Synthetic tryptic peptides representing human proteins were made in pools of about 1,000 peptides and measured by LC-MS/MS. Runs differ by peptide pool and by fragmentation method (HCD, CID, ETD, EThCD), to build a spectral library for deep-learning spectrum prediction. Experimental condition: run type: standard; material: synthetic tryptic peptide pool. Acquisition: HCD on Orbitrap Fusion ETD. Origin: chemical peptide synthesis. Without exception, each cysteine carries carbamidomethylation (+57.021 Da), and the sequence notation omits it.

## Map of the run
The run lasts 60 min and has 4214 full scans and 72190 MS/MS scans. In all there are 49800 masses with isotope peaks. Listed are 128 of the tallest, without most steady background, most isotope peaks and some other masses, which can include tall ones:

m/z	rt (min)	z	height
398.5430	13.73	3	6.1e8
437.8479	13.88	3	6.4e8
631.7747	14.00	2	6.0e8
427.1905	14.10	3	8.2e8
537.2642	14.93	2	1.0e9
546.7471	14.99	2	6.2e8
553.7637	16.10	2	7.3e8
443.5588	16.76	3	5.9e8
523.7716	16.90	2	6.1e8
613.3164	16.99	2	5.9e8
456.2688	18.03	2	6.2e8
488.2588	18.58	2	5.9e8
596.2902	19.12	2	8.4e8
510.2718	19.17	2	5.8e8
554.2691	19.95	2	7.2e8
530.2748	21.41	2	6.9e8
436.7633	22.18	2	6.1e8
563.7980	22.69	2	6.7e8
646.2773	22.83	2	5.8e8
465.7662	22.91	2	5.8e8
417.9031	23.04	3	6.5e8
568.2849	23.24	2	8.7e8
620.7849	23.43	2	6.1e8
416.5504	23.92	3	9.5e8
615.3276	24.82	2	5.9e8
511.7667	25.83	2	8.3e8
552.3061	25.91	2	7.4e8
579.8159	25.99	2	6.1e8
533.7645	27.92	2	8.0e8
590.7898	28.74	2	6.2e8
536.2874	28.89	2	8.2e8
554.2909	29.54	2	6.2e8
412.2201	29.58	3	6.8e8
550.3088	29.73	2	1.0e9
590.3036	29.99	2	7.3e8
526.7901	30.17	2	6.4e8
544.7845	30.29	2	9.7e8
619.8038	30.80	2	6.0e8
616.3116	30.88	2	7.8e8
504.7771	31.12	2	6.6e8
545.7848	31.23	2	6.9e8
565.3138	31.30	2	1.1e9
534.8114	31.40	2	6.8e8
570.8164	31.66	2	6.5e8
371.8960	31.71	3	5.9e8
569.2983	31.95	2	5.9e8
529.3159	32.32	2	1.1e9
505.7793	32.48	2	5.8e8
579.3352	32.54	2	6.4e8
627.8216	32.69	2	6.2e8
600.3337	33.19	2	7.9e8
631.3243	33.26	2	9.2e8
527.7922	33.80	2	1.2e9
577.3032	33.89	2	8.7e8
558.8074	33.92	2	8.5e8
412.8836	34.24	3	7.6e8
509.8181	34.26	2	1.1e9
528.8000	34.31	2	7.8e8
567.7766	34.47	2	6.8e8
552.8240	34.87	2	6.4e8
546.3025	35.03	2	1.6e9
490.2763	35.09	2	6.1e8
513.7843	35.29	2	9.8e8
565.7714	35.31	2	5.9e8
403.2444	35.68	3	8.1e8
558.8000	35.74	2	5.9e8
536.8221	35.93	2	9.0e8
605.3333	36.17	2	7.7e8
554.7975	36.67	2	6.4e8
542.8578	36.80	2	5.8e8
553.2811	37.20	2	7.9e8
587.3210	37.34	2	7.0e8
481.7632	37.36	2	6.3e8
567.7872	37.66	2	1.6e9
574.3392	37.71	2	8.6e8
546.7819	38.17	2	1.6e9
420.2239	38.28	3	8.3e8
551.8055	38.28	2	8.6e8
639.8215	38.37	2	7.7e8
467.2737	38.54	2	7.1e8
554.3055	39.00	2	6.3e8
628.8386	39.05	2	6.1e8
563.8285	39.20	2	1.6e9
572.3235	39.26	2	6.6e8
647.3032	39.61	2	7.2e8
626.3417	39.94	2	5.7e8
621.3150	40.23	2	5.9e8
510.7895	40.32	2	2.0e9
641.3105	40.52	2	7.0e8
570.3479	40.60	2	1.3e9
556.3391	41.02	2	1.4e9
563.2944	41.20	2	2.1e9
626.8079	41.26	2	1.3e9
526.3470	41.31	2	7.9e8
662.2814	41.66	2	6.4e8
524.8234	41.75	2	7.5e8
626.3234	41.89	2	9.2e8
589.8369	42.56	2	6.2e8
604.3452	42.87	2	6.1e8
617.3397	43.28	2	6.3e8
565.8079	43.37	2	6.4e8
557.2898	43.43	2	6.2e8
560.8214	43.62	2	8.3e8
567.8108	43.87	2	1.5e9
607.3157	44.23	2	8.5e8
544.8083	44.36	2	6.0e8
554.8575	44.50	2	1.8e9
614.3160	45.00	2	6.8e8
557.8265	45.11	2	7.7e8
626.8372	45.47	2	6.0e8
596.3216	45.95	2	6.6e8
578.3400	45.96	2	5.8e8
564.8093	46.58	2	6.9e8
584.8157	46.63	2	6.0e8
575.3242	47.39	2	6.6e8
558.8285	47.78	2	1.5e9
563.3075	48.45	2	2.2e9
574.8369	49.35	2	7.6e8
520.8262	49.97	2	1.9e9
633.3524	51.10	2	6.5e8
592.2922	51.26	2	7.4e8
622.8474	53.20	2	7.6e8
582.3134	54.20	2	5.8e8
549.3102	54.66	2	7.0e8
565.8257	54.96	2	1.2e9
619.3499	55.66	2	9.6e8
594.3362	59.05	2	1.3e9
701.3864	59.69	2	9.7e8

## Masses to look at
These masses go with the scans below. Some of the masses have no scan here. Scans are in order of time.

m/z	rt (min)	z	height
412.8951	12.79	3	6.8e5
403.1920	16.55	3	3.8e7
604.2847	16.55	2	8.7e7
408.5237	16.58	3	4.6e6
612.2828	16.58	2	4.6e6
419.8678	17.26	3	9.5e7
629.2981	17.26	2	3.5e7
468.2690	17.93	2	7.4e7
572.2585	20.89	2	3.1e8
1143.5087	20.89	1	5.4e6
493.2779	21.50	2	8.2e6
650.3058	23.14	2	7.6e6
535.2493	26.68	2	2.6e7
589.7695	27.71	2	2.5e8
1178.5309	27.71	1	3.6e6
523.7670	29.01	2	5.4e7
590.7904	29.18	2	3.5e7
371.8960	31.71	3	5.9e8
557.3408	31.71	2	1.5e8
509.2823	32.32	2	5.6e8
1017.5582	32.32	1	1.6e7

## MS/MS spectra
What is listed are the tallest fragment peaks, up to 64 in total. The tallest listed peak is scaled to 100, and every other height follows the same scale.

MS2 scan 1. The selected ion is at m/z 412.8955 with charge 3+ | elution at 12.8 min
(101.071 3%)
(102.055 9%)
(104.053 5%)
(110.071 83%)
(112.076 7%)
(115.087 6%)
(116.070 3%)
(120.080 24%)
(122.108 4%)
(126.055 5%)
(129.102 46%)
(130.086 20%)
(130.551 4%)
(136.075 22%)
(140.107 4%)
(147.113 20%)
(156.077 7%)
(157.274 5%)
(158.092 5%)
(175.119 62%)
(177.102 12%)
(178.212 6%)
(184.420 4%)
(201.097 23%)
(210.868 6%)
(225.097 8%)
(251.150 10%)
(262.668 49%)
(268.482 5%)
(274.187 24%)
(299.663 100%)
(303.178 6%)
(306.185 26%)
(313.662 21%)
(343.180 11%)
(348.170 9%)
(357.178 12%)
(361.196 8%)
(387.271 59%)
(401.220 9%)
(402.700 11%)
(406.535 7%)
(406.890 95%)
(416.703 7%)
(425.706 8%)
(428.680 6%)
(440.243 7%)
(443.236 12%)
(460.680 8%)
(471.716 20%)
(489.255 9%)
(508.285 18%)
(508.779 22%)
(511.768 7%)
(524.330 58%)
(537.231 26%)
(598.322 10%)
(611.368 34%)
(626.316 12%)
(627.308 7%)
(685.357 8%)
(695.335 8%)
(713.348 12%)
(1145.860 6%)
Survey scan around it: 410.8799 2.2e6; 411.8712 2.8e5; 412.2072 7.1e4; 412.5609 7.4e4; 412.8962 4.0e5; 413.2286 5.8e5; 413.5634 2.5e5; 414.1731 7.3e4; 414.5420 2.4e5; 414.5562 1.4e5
Fragment ions: {"101.07": "imm. Q", "110.07": "imm. H", "120.08": "imm. F", "158.09": "y1-NH3", "175.12": "y1", "177.10": "a2", "225.10": "int(HS)", "251.15": "int(HL)", "262.67": "y4++", "274.19": "y2", "306.19": "y5++", "313.66": "b5++", "348.17": "b6-H2O++", "357.18": "b6++", "361.20": "b3", "387.27": "y3", "406.89": "prec-H2O+++", "416.70": "b7-H2O++", "425.71": "b7++", "489.26": "b4", "508.29": "y8-NH3++", "508.78": "y8-NH3++ iso1", "524.33": "y4", "598.32": "a5", "611.37": "y5", "626.32": "b5", "685.36": "a6", "695.34": "b6-H2O", "713.35": "b6"}
Leading candidate: GFRQHSHLVR
Conf.: 99%

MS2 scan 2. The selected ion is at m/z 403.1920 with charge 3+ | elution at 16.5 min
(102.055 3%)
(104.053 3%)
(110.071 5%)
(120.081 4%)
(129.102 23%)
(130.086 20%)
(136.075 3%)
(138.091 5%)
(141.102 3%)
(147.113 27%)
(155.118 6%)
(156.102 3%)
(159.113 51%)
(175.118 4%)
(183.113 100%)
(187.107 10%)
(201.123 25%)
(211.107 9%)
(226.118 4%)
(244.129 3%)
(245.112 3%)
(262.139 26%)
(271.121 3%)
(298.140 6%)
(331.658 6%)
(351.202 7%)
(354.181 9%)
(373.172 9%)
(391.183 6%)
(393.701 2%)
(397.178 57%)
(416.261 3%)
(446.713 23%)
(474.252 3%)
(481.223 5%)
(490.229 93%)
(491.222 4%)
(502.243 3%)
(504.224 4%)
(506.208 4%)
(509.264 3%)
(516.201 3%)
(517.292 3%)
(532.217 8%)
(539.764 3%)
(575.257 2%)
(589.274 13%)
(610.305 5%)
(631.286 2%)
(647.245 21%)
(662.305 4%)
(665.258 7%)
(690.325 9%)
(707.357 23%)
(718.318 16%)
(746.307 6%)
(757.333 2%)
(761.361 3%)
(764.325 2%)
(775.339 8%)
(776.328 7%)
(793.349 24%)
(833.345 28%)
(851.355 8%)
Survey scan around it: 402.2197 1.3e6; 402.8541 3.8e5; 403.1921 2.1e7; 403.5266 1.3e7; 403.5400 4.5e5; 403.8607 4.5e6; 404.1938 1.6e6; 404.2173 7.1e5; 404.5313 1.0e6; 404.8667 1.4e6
Fragment ions: {"102.06": "a1", "104.05": "imm. M", "129.10": "y1-H2O", "130.09": "y1-NH3", "147.11": "y1", "159.11": "int(VS-CO)", "187.11": "int(VS)", "201.12": "a2", "211.11": "b2-H2O", "244.13": "y2-H2O", "245.11": "y2-NH3", "262.14": "y2", "298.14": "b3-H2O", "331.66": "y5++", "373.17": "y3-H2O", "391.18": "y3", "397.18": "y6++", "446.71": "y7++", "474.25": "int(SVMR)", "481.22": "y8-H2O++", "490.23": "y8++", "502.24": "int(VMRD)", "506.21": "y4", "516.20": "int(RDED)", "532.22": "int(MRDE)", "539.76": "y9++", "662.31": "y5", "775.34": "y6-H2O", "776.33": "y6-NH3", "793.35": "y6"}
Leading candidate: EVSVMRDEDK
Conf.: 99%

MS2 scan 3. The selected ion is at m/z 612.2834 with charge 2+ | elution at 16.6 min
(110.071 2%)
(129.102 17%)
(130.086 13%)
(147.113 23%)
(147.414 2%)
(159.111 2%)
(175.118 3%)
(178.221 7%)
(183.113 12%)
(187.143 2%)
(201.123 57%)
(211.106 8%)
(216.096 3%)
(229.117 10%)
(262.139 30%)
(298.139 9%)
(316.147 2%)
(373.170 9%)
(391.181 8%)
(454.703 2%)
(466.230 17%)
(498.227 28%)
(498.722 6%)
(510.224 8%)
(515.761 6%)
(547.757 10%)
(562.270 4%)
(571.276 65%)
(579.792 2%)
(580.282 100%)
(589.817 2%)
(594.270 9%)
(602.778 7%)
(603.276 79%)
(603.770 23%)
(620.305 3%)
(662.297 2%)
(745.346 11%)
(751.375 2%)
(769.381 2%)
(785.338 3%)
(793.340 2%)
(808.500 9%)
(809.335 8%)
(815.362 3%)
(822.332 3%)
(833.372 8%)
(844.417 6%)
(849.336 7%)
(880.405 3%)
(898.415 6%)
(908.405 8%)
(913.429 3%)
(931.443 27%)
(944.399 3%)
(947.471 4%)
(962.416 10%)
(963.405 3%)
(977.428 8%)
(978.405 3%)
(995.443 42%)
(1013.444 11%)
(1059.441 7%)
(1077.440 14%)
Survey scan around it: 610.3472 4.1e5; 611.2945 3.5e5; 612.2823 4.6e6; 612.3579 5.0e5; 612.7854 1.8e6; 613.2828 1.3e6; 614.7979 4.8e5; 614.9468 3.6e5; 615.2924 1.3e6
Against scan 2, the neutral mass is about 16.00 Da heavier. Shared peaks include that scan's y1, y2, y3 and y5. Shifted by that mass, divided by the ion's charge: that scan's y6 to 809.34, y7++ to 454.70, y8++ to 498.23, y9++ to 547.76.
Fragment ions: {"129.10": "y1-H2O", "130.09": "y1-NH3", "147.11": "y1", "201.12": "a2", "211.11": "b2-H2O", "229.12": "b2", "262.14": "y2", "298.14": "b3-H2O", "316.15": "b3", "373.17": "y3-H2O", "391.18": "y3", "454.70": "y7++", "466.23": "y8-CH4SO++", "498.23": "y8++", "498.72": "y8++ iso1", "515.76": "y9-CH4SO++", "547.76": "y9++", "580.28": "prec-CH4SO++", "603.28": "prec-H2O++", "603.77": "prec-NH3++", "662.30": "y5", "745.35": "y6-CH4SO", "769.38": "b7-CH4SO", "809.34": "y6", "815.36": "b7-H2O", "833.37": "b7", "844.42": "y7-CH4SO", "898.42": "b8-CH4SO", "908.41": "y7", "931.44": "y8-CH4SO", "944.40": "b8-H2O", "962.42": "b8", "963.41": "b8 iso1", "977.43": "y8-H2O", "978.41": "y8-NH3", "995.44": "y8", "1013.44": "b9-CH4SO", "1059.44": "b9-H2O", "1077.44": "b9"}
Leading candidate: EVSVM(ox)RDEDK
Conf.: 99%

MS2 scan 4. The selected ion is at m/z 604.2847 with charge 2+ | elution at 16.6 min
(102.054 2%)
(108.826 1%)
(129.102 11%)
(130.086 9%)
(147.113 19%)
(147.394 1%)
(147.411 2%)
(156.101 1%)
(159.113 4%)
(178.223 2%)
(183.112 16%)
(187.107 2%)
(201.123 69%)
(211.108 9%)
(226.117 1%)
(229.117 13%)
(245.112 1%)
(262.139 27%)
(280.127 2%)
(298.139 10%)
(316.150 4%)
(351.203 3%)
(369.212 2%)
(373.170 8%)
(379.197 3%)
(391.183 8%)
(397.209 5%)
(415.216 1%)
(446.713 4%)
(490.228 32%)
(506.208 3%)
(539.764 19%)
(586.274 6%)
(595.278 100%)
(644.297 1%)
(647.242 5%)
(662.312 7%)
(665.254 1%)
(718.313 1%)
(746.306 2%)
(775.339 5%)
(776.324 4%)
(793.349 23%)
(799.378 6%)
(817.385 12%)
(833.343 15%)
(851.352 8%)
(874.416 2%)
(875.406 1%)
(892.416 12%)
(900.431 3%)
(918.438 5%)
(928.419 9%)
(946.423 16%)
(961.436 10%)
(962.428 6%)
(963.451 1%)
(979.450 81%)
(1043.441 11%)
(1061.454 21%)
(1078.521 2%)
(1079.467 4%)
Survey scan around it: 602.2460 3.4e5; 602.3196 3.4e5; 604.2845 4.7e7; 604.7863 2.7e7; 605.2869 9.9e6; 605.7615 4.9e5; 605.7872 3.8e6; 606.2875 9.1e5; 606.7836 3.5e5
Same neutral mass as scan 2, at another charge and at about the same time. Recurring here: that scan's y2, y3, y4, y5, y6, y7++, y8++ and y9++.
Fragment ions: {"102.05": "a1", "129.10": "y1-H2O", "130.09": "y1-NH3", "147.11": "y1", "159.11": "int(VS-CO)", "187.11": "int(VS)", "201.12": "a2", "211.11": "b2-H2O", "229.12": "b2", "245.11": "y2-NH3", "262.14": "y2", "298.14": "b3-H2O", "316.15": "b3", "373.17": "y3-H2O", "391.18": "y3", "397.21": "b4-H2O", "415.22": "b4", "446.71": "y7++", "490.23": "y8++", "506.21": "y4", "539.76": "y9++", "595.28": "prec-H2O++", "644.30": "y5-H2O", "662.31": "y5", "775.34": "y6-H2O", "776.32": "y6-NH3", "793.35": "y6", "799.38": "b7-H2O", "817.39": "b7", "892.42": "y7", "918.44": "a8", "928.42": "b8-H2O", "946.42": "b8", "961.44": "y8-H2O", "962.43": "y8-NH3", "979.45": "y8", "1043.44": "b9-H2O", "1061.45": "b9", "1078.52": "y9"}
Leading candidate: EVSVMRDEDK
Conf.: 99%

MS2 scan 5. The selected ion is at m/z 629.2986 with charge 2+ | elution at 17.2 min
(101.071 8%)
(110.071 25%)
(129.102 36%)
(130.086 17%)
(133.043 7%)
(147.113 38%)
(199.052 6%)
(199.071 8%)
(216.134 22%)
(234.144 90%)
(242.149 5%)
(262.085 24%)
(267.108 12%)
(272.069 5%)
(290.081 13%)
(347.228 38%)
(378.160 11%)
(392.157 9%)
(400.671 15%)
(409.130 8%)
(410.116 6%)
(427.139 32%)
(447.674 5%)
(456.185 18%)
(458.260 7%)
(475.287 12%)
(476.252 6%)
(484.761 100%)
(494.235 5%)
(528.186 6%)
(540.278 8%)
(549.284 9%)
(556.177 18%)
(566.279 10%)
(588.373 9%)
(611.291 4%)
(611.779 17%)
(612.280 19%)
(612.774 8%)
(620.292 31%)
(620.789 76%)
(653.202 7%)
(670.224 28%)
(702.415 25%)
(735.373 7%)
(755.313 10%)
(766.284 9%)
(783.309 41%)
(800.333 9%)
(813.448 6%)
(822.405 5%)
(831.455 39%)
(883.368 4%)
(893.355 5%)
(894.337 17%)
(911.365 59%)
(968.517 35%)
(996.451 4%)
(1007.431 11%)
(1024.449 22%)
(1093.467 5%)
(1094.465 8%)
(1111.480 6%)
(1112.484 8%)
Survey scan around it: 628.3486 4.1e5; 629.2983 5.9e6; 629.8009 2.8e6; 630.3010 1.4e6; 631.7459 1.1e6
Fragment ions: {"101.07": "imm. Q", "110.07": "imm. H", "129.10": "y1-H2O", "130.09": "y1-NH3", "133.04": "a1", "147.11": "y1", "216.13": "y2-H2O", "234.14": "y2", "242.15": "int(LQ)", "262.09": "a2", "267.11": "int(EH)", "272.07": "b2-H2O", "290.08": "b2", "347.23": "y3", "392.16": "b6++", "409.13": "b3-H2O", "427.14": "b3", "447.67": "b7-NH3++", "456.19": "b7++", "458.26": "y4-NH3", "475.29": "y4", "476.25": "y8-NH3++", "484.76": "y8++", "494.24": "int(HENL)", "528.19": "a4", "540.28": "y9-H2O++", "549.28": "y9++", "556.18": "b4", "588.37": "y5", "620.29": "prec-H2O++", "620.79": "prec-NH3++", "653.20": "b5-NH3", "670.22": "b5", "702.42": "y6", "755.31": "a6", "766.28": "b6-NH3", "783.31": "b6", "813.45": "y7-H2O", "831.46": "y7", "883.37": "a7", "893.36": "b7-H2O", "894.34": "b7-NH3", "911.37": "b7", "968.52": "y8", "996.45": "a8", "1007.43": "b8-NH3", "1024.45": "b8", "1093.47": "b9-H2O", "1094.47": "b9-NH3", "1111.48": "b9", "1112.48": "b9 iso1"}
Leading candidate: CEHENLQLSK
Conf.: 99%

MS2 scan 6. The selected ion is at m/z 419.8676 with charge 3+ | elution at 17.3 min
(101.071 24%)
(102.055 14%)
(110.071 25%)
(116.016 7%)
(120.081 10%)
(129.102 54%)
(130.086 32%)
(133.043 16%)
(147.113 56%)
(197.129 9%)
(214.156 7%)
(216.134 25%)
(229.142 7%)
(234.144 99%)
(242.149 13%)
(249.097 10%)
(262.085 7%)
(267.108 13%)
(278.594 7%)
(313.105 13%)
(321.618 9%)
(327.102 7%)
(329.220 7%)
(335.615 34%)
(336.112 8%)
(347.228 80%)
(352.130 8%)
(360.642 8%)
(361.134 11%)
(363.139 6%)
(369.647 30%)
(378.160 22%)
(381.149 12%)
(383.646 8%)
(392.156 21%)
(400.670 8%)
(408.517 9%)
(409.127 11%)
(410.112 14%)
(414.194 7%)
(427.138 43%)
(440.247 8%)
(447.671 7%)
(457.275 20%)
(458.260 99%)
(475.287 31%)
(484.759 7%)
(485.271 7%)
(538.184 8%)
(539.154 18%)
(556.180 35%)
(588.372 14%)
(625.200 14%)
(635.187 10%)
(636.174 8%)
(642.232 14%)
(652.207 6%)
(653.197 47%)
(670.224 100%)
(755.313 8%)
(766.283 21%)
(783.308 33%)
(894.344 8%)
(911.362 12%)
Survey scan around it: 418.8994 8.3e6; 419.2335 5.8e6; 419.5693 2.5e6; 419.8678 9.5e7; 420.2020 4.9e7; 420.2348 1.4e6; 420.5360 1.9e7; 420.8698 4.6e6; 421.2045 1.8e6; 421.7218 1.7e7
The same neutral mass as scan 5, in a different charge state and at about the same time. Shared peaks include scan 5's b6++, b7, y1, y2, y3, y4, y5 and y8++.
Fragment ions: {"101.07": "imm. Q", "102.06": "imm. E", "110.07": "imm. H", "129.10": "y1-H2O", "130.09": "y1-NH3", "133.04": "a1", "147.11": "y1", "214.16": "int(LQ-CO)", "216.13": "y2-H2O", "229.14": "y4-H2O++", "234.14": "y2", "242.15": "int(LQ)", "249.10": "int(EH-H2O)", "262.09": "a2", "267.11": "int(EH)", "278.59": "b4++", "327.10": "b5-NH3++", "329.22": "y3-H2O", "335.62": "b5++", "336.11": "b5++ iso1", "347.23": "y3", "363.14": "int(HEN-H2O)", "381.15": "int(HEN)", "383.65": "b6-NH3++", "392.16": "b6++", "409.13": "b3-H2O", "414.19": "prec-NH3+++", "427.14": "b3", "447.67": "b7-NH3++", "457.28": "y4-H2O", "458.26": "y4-NH3", "475.29": "y4", "484.76": "y8++", "556.18": "b4", "588.37": "y5", "642.23": "a5", "652.21": "b5-H2O", "653.20": "b5-NH3", "670.22": "b5", "755.31": "a6", "766.28": "b6-NH3", "783.31": "b6", "894.34": "b7-NH3", "911.36": "b7"}
Leading candidate: CEHENLQLSK
Conf.: 99%

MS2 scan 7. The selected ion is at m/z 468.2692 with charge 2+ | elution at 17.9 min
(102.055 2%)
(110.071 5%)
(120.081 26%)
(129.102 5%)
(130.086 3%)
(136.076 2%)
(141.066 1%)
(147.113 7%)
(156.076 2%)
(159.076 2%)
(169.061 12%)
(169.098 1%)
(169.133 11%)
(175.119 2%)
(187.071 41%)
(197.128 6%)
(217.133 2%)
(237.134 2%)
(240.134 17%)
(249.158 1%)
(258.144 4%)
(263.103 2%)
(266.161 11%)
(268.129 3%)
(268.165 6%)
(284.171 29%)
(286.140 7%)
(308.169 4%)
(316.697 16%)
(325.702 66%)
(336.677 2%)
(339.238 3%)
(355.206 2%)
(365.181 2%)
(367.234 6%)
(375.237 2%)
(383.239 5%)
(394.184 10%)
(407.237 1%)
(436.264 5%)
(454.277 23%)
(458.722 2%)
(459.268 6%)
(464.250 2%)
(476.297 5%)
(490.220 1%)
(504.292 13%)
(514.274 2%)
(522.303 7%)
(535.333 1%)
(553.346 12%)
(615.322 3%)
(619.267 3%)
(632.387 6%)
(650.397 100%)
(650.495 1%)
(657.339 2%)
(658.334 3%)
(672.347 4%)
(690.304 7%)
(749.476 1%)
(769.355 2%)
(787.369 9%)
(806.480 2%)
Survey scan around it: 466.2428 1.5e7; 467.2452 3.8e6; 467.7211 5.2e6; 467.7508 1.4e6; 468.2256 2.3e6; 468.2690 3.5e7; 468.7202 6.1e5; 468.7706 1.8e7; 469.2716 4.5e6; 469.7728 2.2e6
Fragment ions: {"102.06": "a1", "110.07": "imm. H", "129.10": "y1-H2O", "130.09": "y1-NH3", "147.11": "y1", "159.08": "a2", "169.06": "b2-H2O", "169.13": "int(VP-CO)", "187.07": "b2", "197.13": "int(VP)", "237.13": "int(VH)", "258.14": "a3", "266.16": "y2-H2O", "268.13": "b3-H2O", "268.17": "int(PVA)", "284.17": "y2", "286.14": "b3", "308.17": "int(AVH)", "325.70": "y6++", "365.18": "b4-H2O", "367.23": "int(VPVA)", "375.24": "y7++", "383.24": "y3", "407.24": "int(VAVH)", "436.26": "y4-H2O", "454.28": "y4", "459.27": "prec-H2O++", "464.25": "b5-H2O", "504.29": "int(PVAVH)", "553.35": "y5", "650.40": "y6", "806.48": "y8"}
Leading candidate: EGVPVAVHK
Conf.: 99%

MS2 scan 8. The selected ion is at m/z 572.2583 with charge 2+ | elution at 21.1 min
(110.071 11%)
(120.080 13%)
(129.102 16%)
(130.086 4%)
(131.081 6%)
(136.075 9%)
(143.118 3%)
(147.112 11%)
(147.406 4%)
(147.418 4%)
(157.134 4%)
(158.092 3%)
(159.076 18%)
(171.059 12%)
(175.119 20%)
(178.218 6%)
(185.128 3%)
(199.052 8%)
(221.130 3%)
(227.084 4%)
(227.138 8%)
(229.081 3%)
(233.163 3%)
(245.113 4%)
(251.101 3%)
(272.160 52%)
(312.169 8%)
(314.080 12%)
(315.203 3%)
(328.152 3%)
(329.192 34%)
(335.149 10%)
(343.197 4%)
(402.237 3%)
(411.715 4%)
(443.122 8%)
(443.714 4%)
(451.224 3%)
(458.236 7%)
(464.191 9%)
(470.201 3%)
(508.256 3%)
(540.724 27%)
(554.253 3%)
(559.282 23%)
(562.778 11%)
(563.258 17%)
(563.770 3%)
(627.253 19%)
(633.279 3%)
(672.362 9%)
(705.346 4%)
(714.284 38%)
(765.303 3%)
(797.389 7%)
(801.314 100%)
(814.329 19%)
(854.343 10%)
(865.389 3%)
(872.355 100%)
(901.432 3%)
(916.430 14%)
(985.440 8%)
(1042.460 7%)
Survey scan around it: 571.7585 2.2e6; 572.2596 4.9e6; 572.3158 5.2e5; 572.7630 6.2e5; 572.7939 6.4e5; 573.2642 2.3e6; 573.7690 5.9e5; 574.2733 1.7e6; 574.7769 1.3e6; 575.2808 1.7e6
Fragment ions: {"131.08": "a2", "136.08": "imm. Y", "157.13": "int(LA-CO)", "158.09": "y1-NH3", "159.08": "b2", "175.12": "y1", "185.13": "int(LA)", "251.10": "int(SY)", "272.16": "b3", "315.20": "a4", "335.15": "y2", "343.20": "b4", "464.19": "y3", "627.25": "y4", "714.28": "y5", "801.31": "y6", "854.34": "y7-H2O", "872.36": "y7", "985.44": "y8", "1042.46": "y9"}
Leading candidate: TGLASSYECR
Conf.: 99%

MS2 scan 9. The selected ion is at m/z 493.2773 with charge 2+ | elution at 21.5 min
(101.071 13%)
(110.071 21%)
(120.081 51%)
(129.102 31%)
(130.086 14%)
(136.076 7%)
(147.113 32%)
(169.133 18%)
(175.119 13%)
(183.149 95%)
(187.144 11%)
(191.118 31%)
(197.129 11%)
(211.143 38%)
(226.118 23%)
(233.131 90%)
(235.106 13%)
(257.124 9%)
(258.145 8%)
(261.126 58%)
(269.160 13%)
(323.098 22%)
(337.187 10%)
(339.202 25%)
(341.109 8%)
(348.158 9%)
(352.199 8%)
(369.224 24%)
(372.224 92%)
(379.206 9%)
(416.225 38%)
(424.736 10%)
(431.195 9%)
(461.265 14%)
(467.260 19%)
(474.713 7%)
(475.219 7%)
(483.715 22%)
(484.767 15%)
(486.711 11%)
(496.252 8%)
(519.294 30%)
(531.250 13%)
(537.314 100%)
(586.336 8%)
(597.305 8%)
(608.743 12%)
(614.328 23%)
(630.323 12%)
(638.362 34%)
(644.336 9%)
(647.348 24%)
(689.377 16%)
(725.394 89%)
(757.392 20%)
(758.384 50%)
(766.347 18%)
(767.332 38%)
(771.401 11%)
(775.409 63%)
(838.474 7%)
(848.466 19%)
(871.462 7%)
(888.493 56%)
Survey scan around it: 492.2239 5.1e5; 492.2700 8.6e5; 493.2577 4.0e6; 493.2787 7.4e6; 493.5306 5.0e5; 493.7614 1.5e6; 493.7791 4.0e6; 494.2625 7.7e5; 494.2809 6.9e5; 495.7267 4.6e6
Fragment ions: {"101.07": "imm. Q", "120.08": "imm. F", "129.10": "y1-H2O", "130.09": "y1-NH3", "147.11": "y1", "183.15": "a2", "211.14": "b2", "226.12": "int(PQ)", "257.12": "int(QQ)", "258.15": "y2-NH3", "339.20": "b3", "372.22": "y3", "467.26": "b4", "484.77": "prec-NH3++", "519.29": "y4", "586.34": "a5", "597.31": "b5-NH3", "614.33": "b5", "630.32": "y5-NH3", "647.35": "y5", "758.38": "y6-NH3", "775.41": "y6", "871.46": "y7-NH3", "888.49": "y7"}
Leading candidate: PLQQFPQK
Conf.: 99%

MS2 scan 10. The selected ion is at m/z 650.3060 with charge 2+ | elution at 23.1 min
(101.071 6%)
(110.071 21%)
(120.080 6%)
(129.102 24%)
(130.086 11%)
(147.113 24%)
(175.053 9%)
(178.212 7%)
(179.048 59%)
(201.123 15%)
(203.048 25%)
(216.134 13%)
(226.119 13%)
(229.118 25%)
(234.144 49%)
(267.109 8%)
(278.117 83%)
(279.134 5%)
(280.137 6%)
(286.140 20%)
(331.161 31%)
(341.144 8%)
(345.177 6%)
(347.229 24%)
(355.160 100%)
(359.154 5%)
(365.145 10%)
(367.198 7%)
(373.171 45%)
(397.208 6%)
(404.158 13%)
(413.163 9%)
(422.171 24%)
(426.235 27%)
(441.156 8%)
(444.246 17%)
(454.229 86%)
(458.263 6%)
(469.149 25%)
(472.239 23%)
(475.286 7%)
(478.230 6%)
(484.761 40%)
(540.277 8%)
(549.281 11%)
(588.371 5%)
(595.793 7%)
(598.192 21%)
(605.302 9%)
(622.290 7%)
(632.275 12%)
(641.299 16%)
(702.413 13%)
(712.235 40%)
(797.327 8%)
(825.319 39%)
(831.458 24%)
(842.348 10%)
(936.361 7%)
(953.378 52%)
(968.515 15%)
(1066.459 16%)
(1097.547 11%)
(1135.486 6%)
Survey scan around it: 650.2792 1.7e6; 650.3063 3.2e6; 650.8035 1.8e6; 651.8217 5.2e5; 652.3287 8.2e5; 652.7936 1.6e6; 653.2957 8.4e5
Compared with scan 5, the neutral mass is about 42.01 Da heavier. The peaks in common include scan 5's y3, y4, y5, y6, y7, y8, y8++ and y9++. Shifted by that mass, divided by the ion's charge: that scan's b3 to 469.15, b4 to 598.19, b5 to 712.24, b6 to 825.32, b6++ to 413.16.
Fragment ions: {"101.07": "imm. Q", "110.07": "imm. H", "129.10": "y1-H2O", "130.09": "y1-NH3", "147.11": "y1", "175.05": "a1", "201.12": "int(LS)", "203.05": "b1", "216.13": "y2-H2O", "234.14": "y2", "267.11": "int(EH)", "347.23": "y3", "404.16": "b6-H2O++", "413.16": "b6++", "441.16": "a3", "458.26": "y4-NH3", "469.15": "b3", "475.29": "y4", "484.76": "y8++", "540.28": "y9-H2O++", "549.28": "y9++", "588.37": "y5", "598.19": "b4", "641.30": "prec-H2O++", "702.41": "y6", "712.24": "b5", "797.33": "a6", "825.32": "b6", "831.46": "y7", "953.38": "b7", "968.52": "y8", "1066.46": "b8", "1097.55": "y9", "1135.49": "b9-H2O"}
Leading candidate: (ac)-CEHENLQLSK
Conf.: 90%

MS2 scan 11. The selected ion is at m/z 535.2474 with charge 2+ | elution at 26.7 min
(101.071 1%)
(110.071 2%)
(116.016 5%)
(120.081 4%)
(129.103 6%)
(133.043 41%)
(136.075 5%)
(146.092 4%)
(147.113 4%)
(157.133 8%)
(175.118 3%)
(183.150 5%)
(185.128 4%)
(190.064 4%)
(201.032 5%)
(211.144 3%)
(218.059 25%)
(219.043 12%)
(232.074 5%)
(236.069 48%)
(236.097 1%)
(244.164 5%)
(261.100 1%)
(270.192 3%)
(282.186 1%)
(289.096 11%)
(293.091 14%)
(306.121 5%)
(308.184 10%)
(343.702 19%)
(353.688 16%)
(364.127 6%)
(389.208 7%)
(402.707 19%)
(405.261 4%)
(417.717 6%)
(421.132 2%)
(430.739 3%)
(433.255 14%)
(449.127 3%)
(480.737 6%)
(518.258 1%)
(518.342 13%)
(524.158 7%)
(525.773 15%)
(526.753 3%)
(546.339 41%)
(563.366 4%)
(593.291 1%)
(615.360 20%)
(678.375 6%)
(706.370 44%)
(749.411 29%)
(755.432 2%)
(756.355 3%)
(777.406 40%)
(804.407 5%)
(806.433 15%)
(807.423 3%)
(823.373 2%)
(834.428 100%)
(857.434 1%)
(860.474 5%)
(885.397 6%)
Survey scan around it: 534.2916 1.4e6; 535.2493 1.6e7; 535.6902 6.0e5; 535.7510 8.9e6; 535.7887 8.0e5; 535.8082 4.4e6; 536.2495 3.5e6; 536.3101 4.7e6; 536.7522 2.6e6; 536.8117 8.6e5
Fragment ions: {"133.04": "imm. C(cam)", "136.08": "imm. Y", "218.06": "y2-H2O", "232.07": "int(CA)", "236.07": "y2", "270.19": "b2", "289.10": "int(CAG)", "293.09": "y3", "353.69": "b5++", "364.13": "y4", "389.21": "b6++", "405.26": "a3", "417.72": "b7++", "433.26": "b3", "449.13": "int(CAGC)", "518.34": "a4", "524.16": "y5", "546.34": "b4", "678.38": "a5", "706.37": "b5", "749.41": "a6", "777.41": "b6", "806.43": "a7", "807.42": "a7 iso1", "834.43": "b7"}
Leading candidate: RLYICAGCG
Conf.: 99%

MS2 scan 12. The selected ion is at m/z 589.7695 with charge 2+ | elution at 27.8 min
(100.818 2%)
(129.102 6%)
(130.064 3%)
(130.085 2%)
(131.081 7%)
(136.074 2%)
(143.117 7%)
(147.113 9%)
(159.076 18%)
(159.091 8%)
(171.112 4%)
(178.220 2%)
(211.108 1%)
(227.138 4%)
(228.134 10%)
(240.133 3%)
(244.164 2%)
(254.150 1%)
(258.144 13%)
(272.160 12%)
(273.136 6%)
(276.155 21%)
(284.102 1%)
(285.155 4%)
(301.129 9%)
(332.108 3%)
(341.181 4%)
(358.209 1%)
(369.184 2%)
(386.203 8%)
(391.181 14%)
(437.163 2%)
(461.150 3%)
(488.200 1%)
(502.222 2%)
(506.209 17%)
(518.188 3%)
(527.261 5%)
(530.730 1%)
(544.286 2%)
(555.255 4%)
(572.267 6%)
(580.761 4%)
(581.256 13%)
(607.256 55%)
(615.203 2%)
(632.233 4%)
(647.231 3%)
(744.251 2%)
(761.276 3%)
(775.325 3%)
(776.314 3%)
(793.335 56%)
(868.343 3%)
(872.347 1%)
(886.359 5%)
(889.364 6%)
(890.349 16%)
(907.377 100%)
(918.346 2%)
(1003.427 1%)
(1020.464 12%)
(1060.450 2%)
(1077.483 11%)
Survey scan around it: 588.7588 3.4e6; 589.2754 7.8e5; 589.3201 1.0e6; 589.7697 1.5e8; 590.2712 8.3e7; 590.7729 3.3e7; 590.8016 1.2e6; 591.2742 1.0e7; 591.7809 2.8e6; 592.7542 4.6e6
Fragment ions: {"129.10": "y1-H2O", "130.09": "y1-NH3", "131.08": "a2", "143.12": "int(GI-CO)", "147.11": "y1", "159.08": "b2", "159.09": "imm. W", "171.11": "int(GI)", "228.13": "int(IN)", "244.16": "a3", "254.15": "b3-H2O", "258.14": "y2-H2O", "272.16": "b3", "273.14": "int(NW-CO)", "276.16": "y2", "285.16": "int(GIN)", "301.13": "int(NW)", "332.11": "int(TDD)", "358.21": "a4", "386.20": "b4", "391.18": "y3", "461.15": "int(TDDE)", "488.20": "y4-H2O", "502.22": "y8-NH3++", "506.21": "y4", "518.19": "int(WTDD)", "530.73": "y9-NH3++", "555.26": "b5-NH3", "580.76": "prec-H2O++", "581.26": "prec-NH3++", "607.26": "y5", "775.33": "y6-H2O", "776.31": "y6-NH3", "793.34": "y6", "886.36": "b8-NH3", "889.36": "y7-H2O", "890.35": "y7-NH3", "907.38": "y7", "1003.43": "y8-NH3", "1020.46": "y8", "1060.45": "y9-NH3", "1077.48": "y9"}
Leading candidate: TGINWTDDEK
Conf.: 99%

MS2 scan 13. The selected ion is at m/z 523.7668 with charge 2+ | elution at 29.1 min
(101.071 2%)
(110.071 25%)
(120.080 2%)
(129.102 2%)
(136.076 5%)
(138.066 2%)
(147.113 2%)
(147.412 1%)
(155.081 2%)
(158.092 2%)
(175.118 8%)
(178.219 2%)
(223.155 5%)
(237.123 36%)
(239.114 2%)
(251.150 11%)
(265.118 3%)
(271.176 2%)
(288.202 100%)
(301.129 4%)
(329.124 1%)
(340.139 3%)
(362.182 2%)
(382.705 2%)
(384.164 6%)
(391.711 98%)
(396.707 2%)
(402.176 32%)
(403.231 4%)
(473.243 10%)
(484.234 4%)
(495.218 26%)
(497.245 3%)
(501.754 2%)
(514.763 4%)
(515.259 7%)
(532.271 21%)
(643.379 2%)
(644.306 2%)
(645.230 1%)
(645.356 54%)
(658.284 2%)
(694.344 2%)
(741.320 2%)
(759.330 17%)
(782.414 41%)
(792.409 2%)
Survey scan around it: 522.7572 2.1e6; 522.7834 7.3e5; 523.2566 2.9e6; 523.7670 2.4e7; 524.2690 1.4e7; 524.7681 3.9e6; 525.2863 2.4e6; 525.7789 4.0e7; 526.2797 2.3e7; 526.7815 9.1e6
Fragment ions: {"110.07": "imm. H", "136.08": "imm. Y", "158.09": "y1-NH3", "175.12": "y1", "223.16": "int(HL-CO)", "237.12": "a2", "251.15": "int(HL)", "265.12": "b2", "271.18": "y2-NH3", "288.20": "y2", "301.13": "int(YH)", "382.71": "y6-H2O++", "384.16": "b3-H2O", "391.71": "y6++", "402.18": "b3", "403.23": "y3", "473.24": "y7++", "495.22": "int(HLED)", "497.25": "b4-H2O", "514.76": "prec-H2O++", "515.26": "b4", "532.27": "y4", "644.31": "b5", "645.36": "y5", "741.32": "b6-H2O", "759.33": "b6", "782.41": "y6"}
Leading candidate: TYHLEDLR
Conf.: 99%

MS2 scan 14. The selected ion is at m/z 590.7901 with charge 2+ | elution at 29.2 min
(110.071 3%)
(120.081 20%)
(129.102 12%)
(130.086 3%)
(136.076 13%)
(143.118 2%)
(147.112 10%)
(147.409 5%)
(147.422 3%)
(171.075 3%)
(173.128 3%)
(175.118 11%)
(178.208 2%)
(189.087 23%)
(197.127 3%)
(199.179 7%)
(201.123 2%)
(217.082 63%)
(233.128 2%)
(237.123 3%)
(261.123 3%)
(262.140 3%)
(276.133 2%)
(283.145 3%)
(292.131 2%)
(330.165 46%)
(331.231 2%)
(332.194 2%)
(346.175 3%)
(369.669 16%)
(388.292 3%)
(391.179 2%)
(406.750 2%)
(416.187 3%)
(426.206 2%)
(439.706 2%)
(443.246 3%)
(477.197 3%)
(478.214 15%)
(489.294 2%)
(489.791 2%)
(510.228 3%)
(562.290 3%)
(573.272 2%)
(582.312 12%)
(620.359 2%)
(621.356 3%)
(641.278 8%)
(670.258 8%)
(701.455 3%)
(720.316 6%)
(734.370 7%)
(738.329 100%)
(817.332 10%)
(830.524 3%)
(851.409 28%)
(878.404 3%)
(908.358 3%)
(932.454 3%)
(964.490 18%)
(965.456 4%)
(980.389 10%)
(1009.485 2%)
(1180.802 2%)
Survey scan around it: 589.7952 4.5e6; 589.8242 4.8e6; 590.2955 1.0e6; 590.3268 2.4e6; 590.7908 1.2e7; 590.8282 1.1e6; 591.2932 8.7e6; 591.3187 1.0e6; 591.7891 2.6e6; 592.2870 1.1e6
Fragment ions: {"129.10": "y1-H2O", "130.09": "y1-NH3", "136.08": "imm. Y", "147.11": "y1", "189.09": "a2", "217.08": "b2", "233.13": "int(PY-CO)", "261.12": "int(PY)", "262.14": "y2", "330.17": "b3", "369.67": "y6++", "391.18": "y3", "426.21": "y7++", "443.25": "b4", "477.20": "int(PYSE)", "478.21": "y4", "641.28": "y5", "720.32": "y6-H2O", "738.33": "y6", "851.41": "y7", "964.49": "y8"}
Leading candidate: SEILPYSEDK
Conf.: 99%

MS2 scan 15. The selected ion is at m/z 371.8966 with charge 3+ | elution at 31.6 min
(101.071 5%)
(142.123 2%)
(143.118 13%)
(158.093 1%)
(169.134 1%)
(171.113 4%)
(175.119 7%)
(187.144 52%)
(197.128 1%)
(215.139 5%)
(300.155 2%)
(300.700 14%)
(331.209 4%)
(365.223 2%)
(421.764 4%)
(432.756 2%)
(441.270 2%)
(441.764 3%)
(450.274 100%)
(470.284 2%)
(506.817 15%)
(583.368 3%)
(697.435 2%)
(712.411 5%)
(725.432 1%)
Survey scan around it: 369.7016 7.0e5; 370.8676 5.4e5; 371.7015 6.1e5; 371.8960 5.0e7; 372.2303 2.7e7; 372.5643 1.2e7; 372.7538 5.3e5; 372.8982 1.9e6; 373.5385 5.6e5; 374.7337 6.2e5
Fragment ions: {"143.12": "int(LG-CO)", "158.09": "y1-NH3", "171.11": "int(LG)", "175.12": "y1", "187.14": "a2", "197.13": "b2-H2O", "215.14": "b2", "300.16": "int(GLE)", "300.70": "y5++", "331.21": "y3", "365.22": "y6++", "421.76": "y7++", "441.27": "y8-H2O++", "441.76": "y8-NH3++", "450.27": "y8++", "470.28": "b9++", "506.82": "y9++", "583.37": "y5-NH3", "712.41": "y6-NH3"}
Leading candidate: TLGLELRGVR
Conf.: 99%

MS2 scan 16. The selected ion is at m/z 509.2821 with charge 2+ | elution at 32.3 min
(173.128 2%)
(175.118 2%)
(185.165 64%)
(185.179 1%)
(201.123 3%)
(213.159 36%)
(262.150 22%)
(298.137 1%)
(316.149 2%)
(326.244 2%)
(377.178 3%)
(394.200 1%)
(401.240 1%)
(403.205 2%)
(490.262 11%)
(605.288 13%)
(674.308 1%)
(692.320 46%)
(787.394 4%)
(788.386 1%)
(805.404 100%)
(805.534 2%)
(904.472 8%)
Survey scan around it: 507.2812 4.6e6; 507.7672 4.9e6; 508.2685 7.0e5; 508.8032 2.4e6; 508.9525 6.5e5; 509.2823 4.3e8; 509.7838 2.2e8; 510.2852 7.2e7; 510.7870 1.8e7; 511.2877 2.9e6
Fragment ions: {"173.13": "int(LS-CO)", "175.12": "y1", "185.17": "a2", "201.12": "int(LS)", "213.16": "b2", "262.15": "y2", "298.14": "int(LSD-H2O)", "316.15": "int(LSD)", "326.24": "b3", "377.18": "y3", "394.20": "y7-H2O++", "403.21": "y7++", "490.26": "y4", "605.29": "y5", "674.31": "y6-H2O", "692.32": "y6", "787.39": "y7-H2O", "788.39": "y7-H2O iso1", "805.40": "y7", "904.47": "y8"}
Leading candidate: LVLSDIDSR
Conf.: 99%

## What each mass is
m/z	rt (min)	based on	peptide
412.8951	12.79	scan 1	GFRQHSHLVR
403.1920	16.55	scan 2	EVSVMRDEDK
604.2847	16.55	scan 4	EVSVMRDEDK
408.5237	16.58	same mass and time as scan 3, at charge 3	EVSVM(ox)RDEDK
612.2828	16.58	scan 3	EVSVM(ox)RDEDK
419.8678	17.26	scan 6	CEHENLQLSK
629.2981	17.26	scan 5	CEHENLQLSK
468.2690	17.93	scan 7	EGVPVAVHK
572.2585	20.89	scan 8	TGLASSYECR
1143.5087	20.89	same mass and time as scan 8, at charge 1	TGLASSYECR
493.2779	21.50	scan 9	PLQQFPQK
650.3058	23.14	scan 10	(ac)-CEHENLQLSK
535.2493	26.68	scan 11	RLYICAGCG
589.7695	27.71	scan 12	TGINWTDDEK
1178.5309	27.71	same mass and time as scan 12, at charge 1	TGINWTDDEK
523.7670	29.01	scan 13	TYHLEDLR
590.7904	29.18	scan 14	SEILPYSEDK
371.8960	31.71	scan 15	TLGLELRGVR
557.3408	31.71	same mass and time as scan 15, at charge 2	TLGLELRGVR
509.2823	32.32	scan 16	LVLSDIDSR
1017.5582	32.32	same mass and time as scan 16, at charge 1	LVLSDIDSR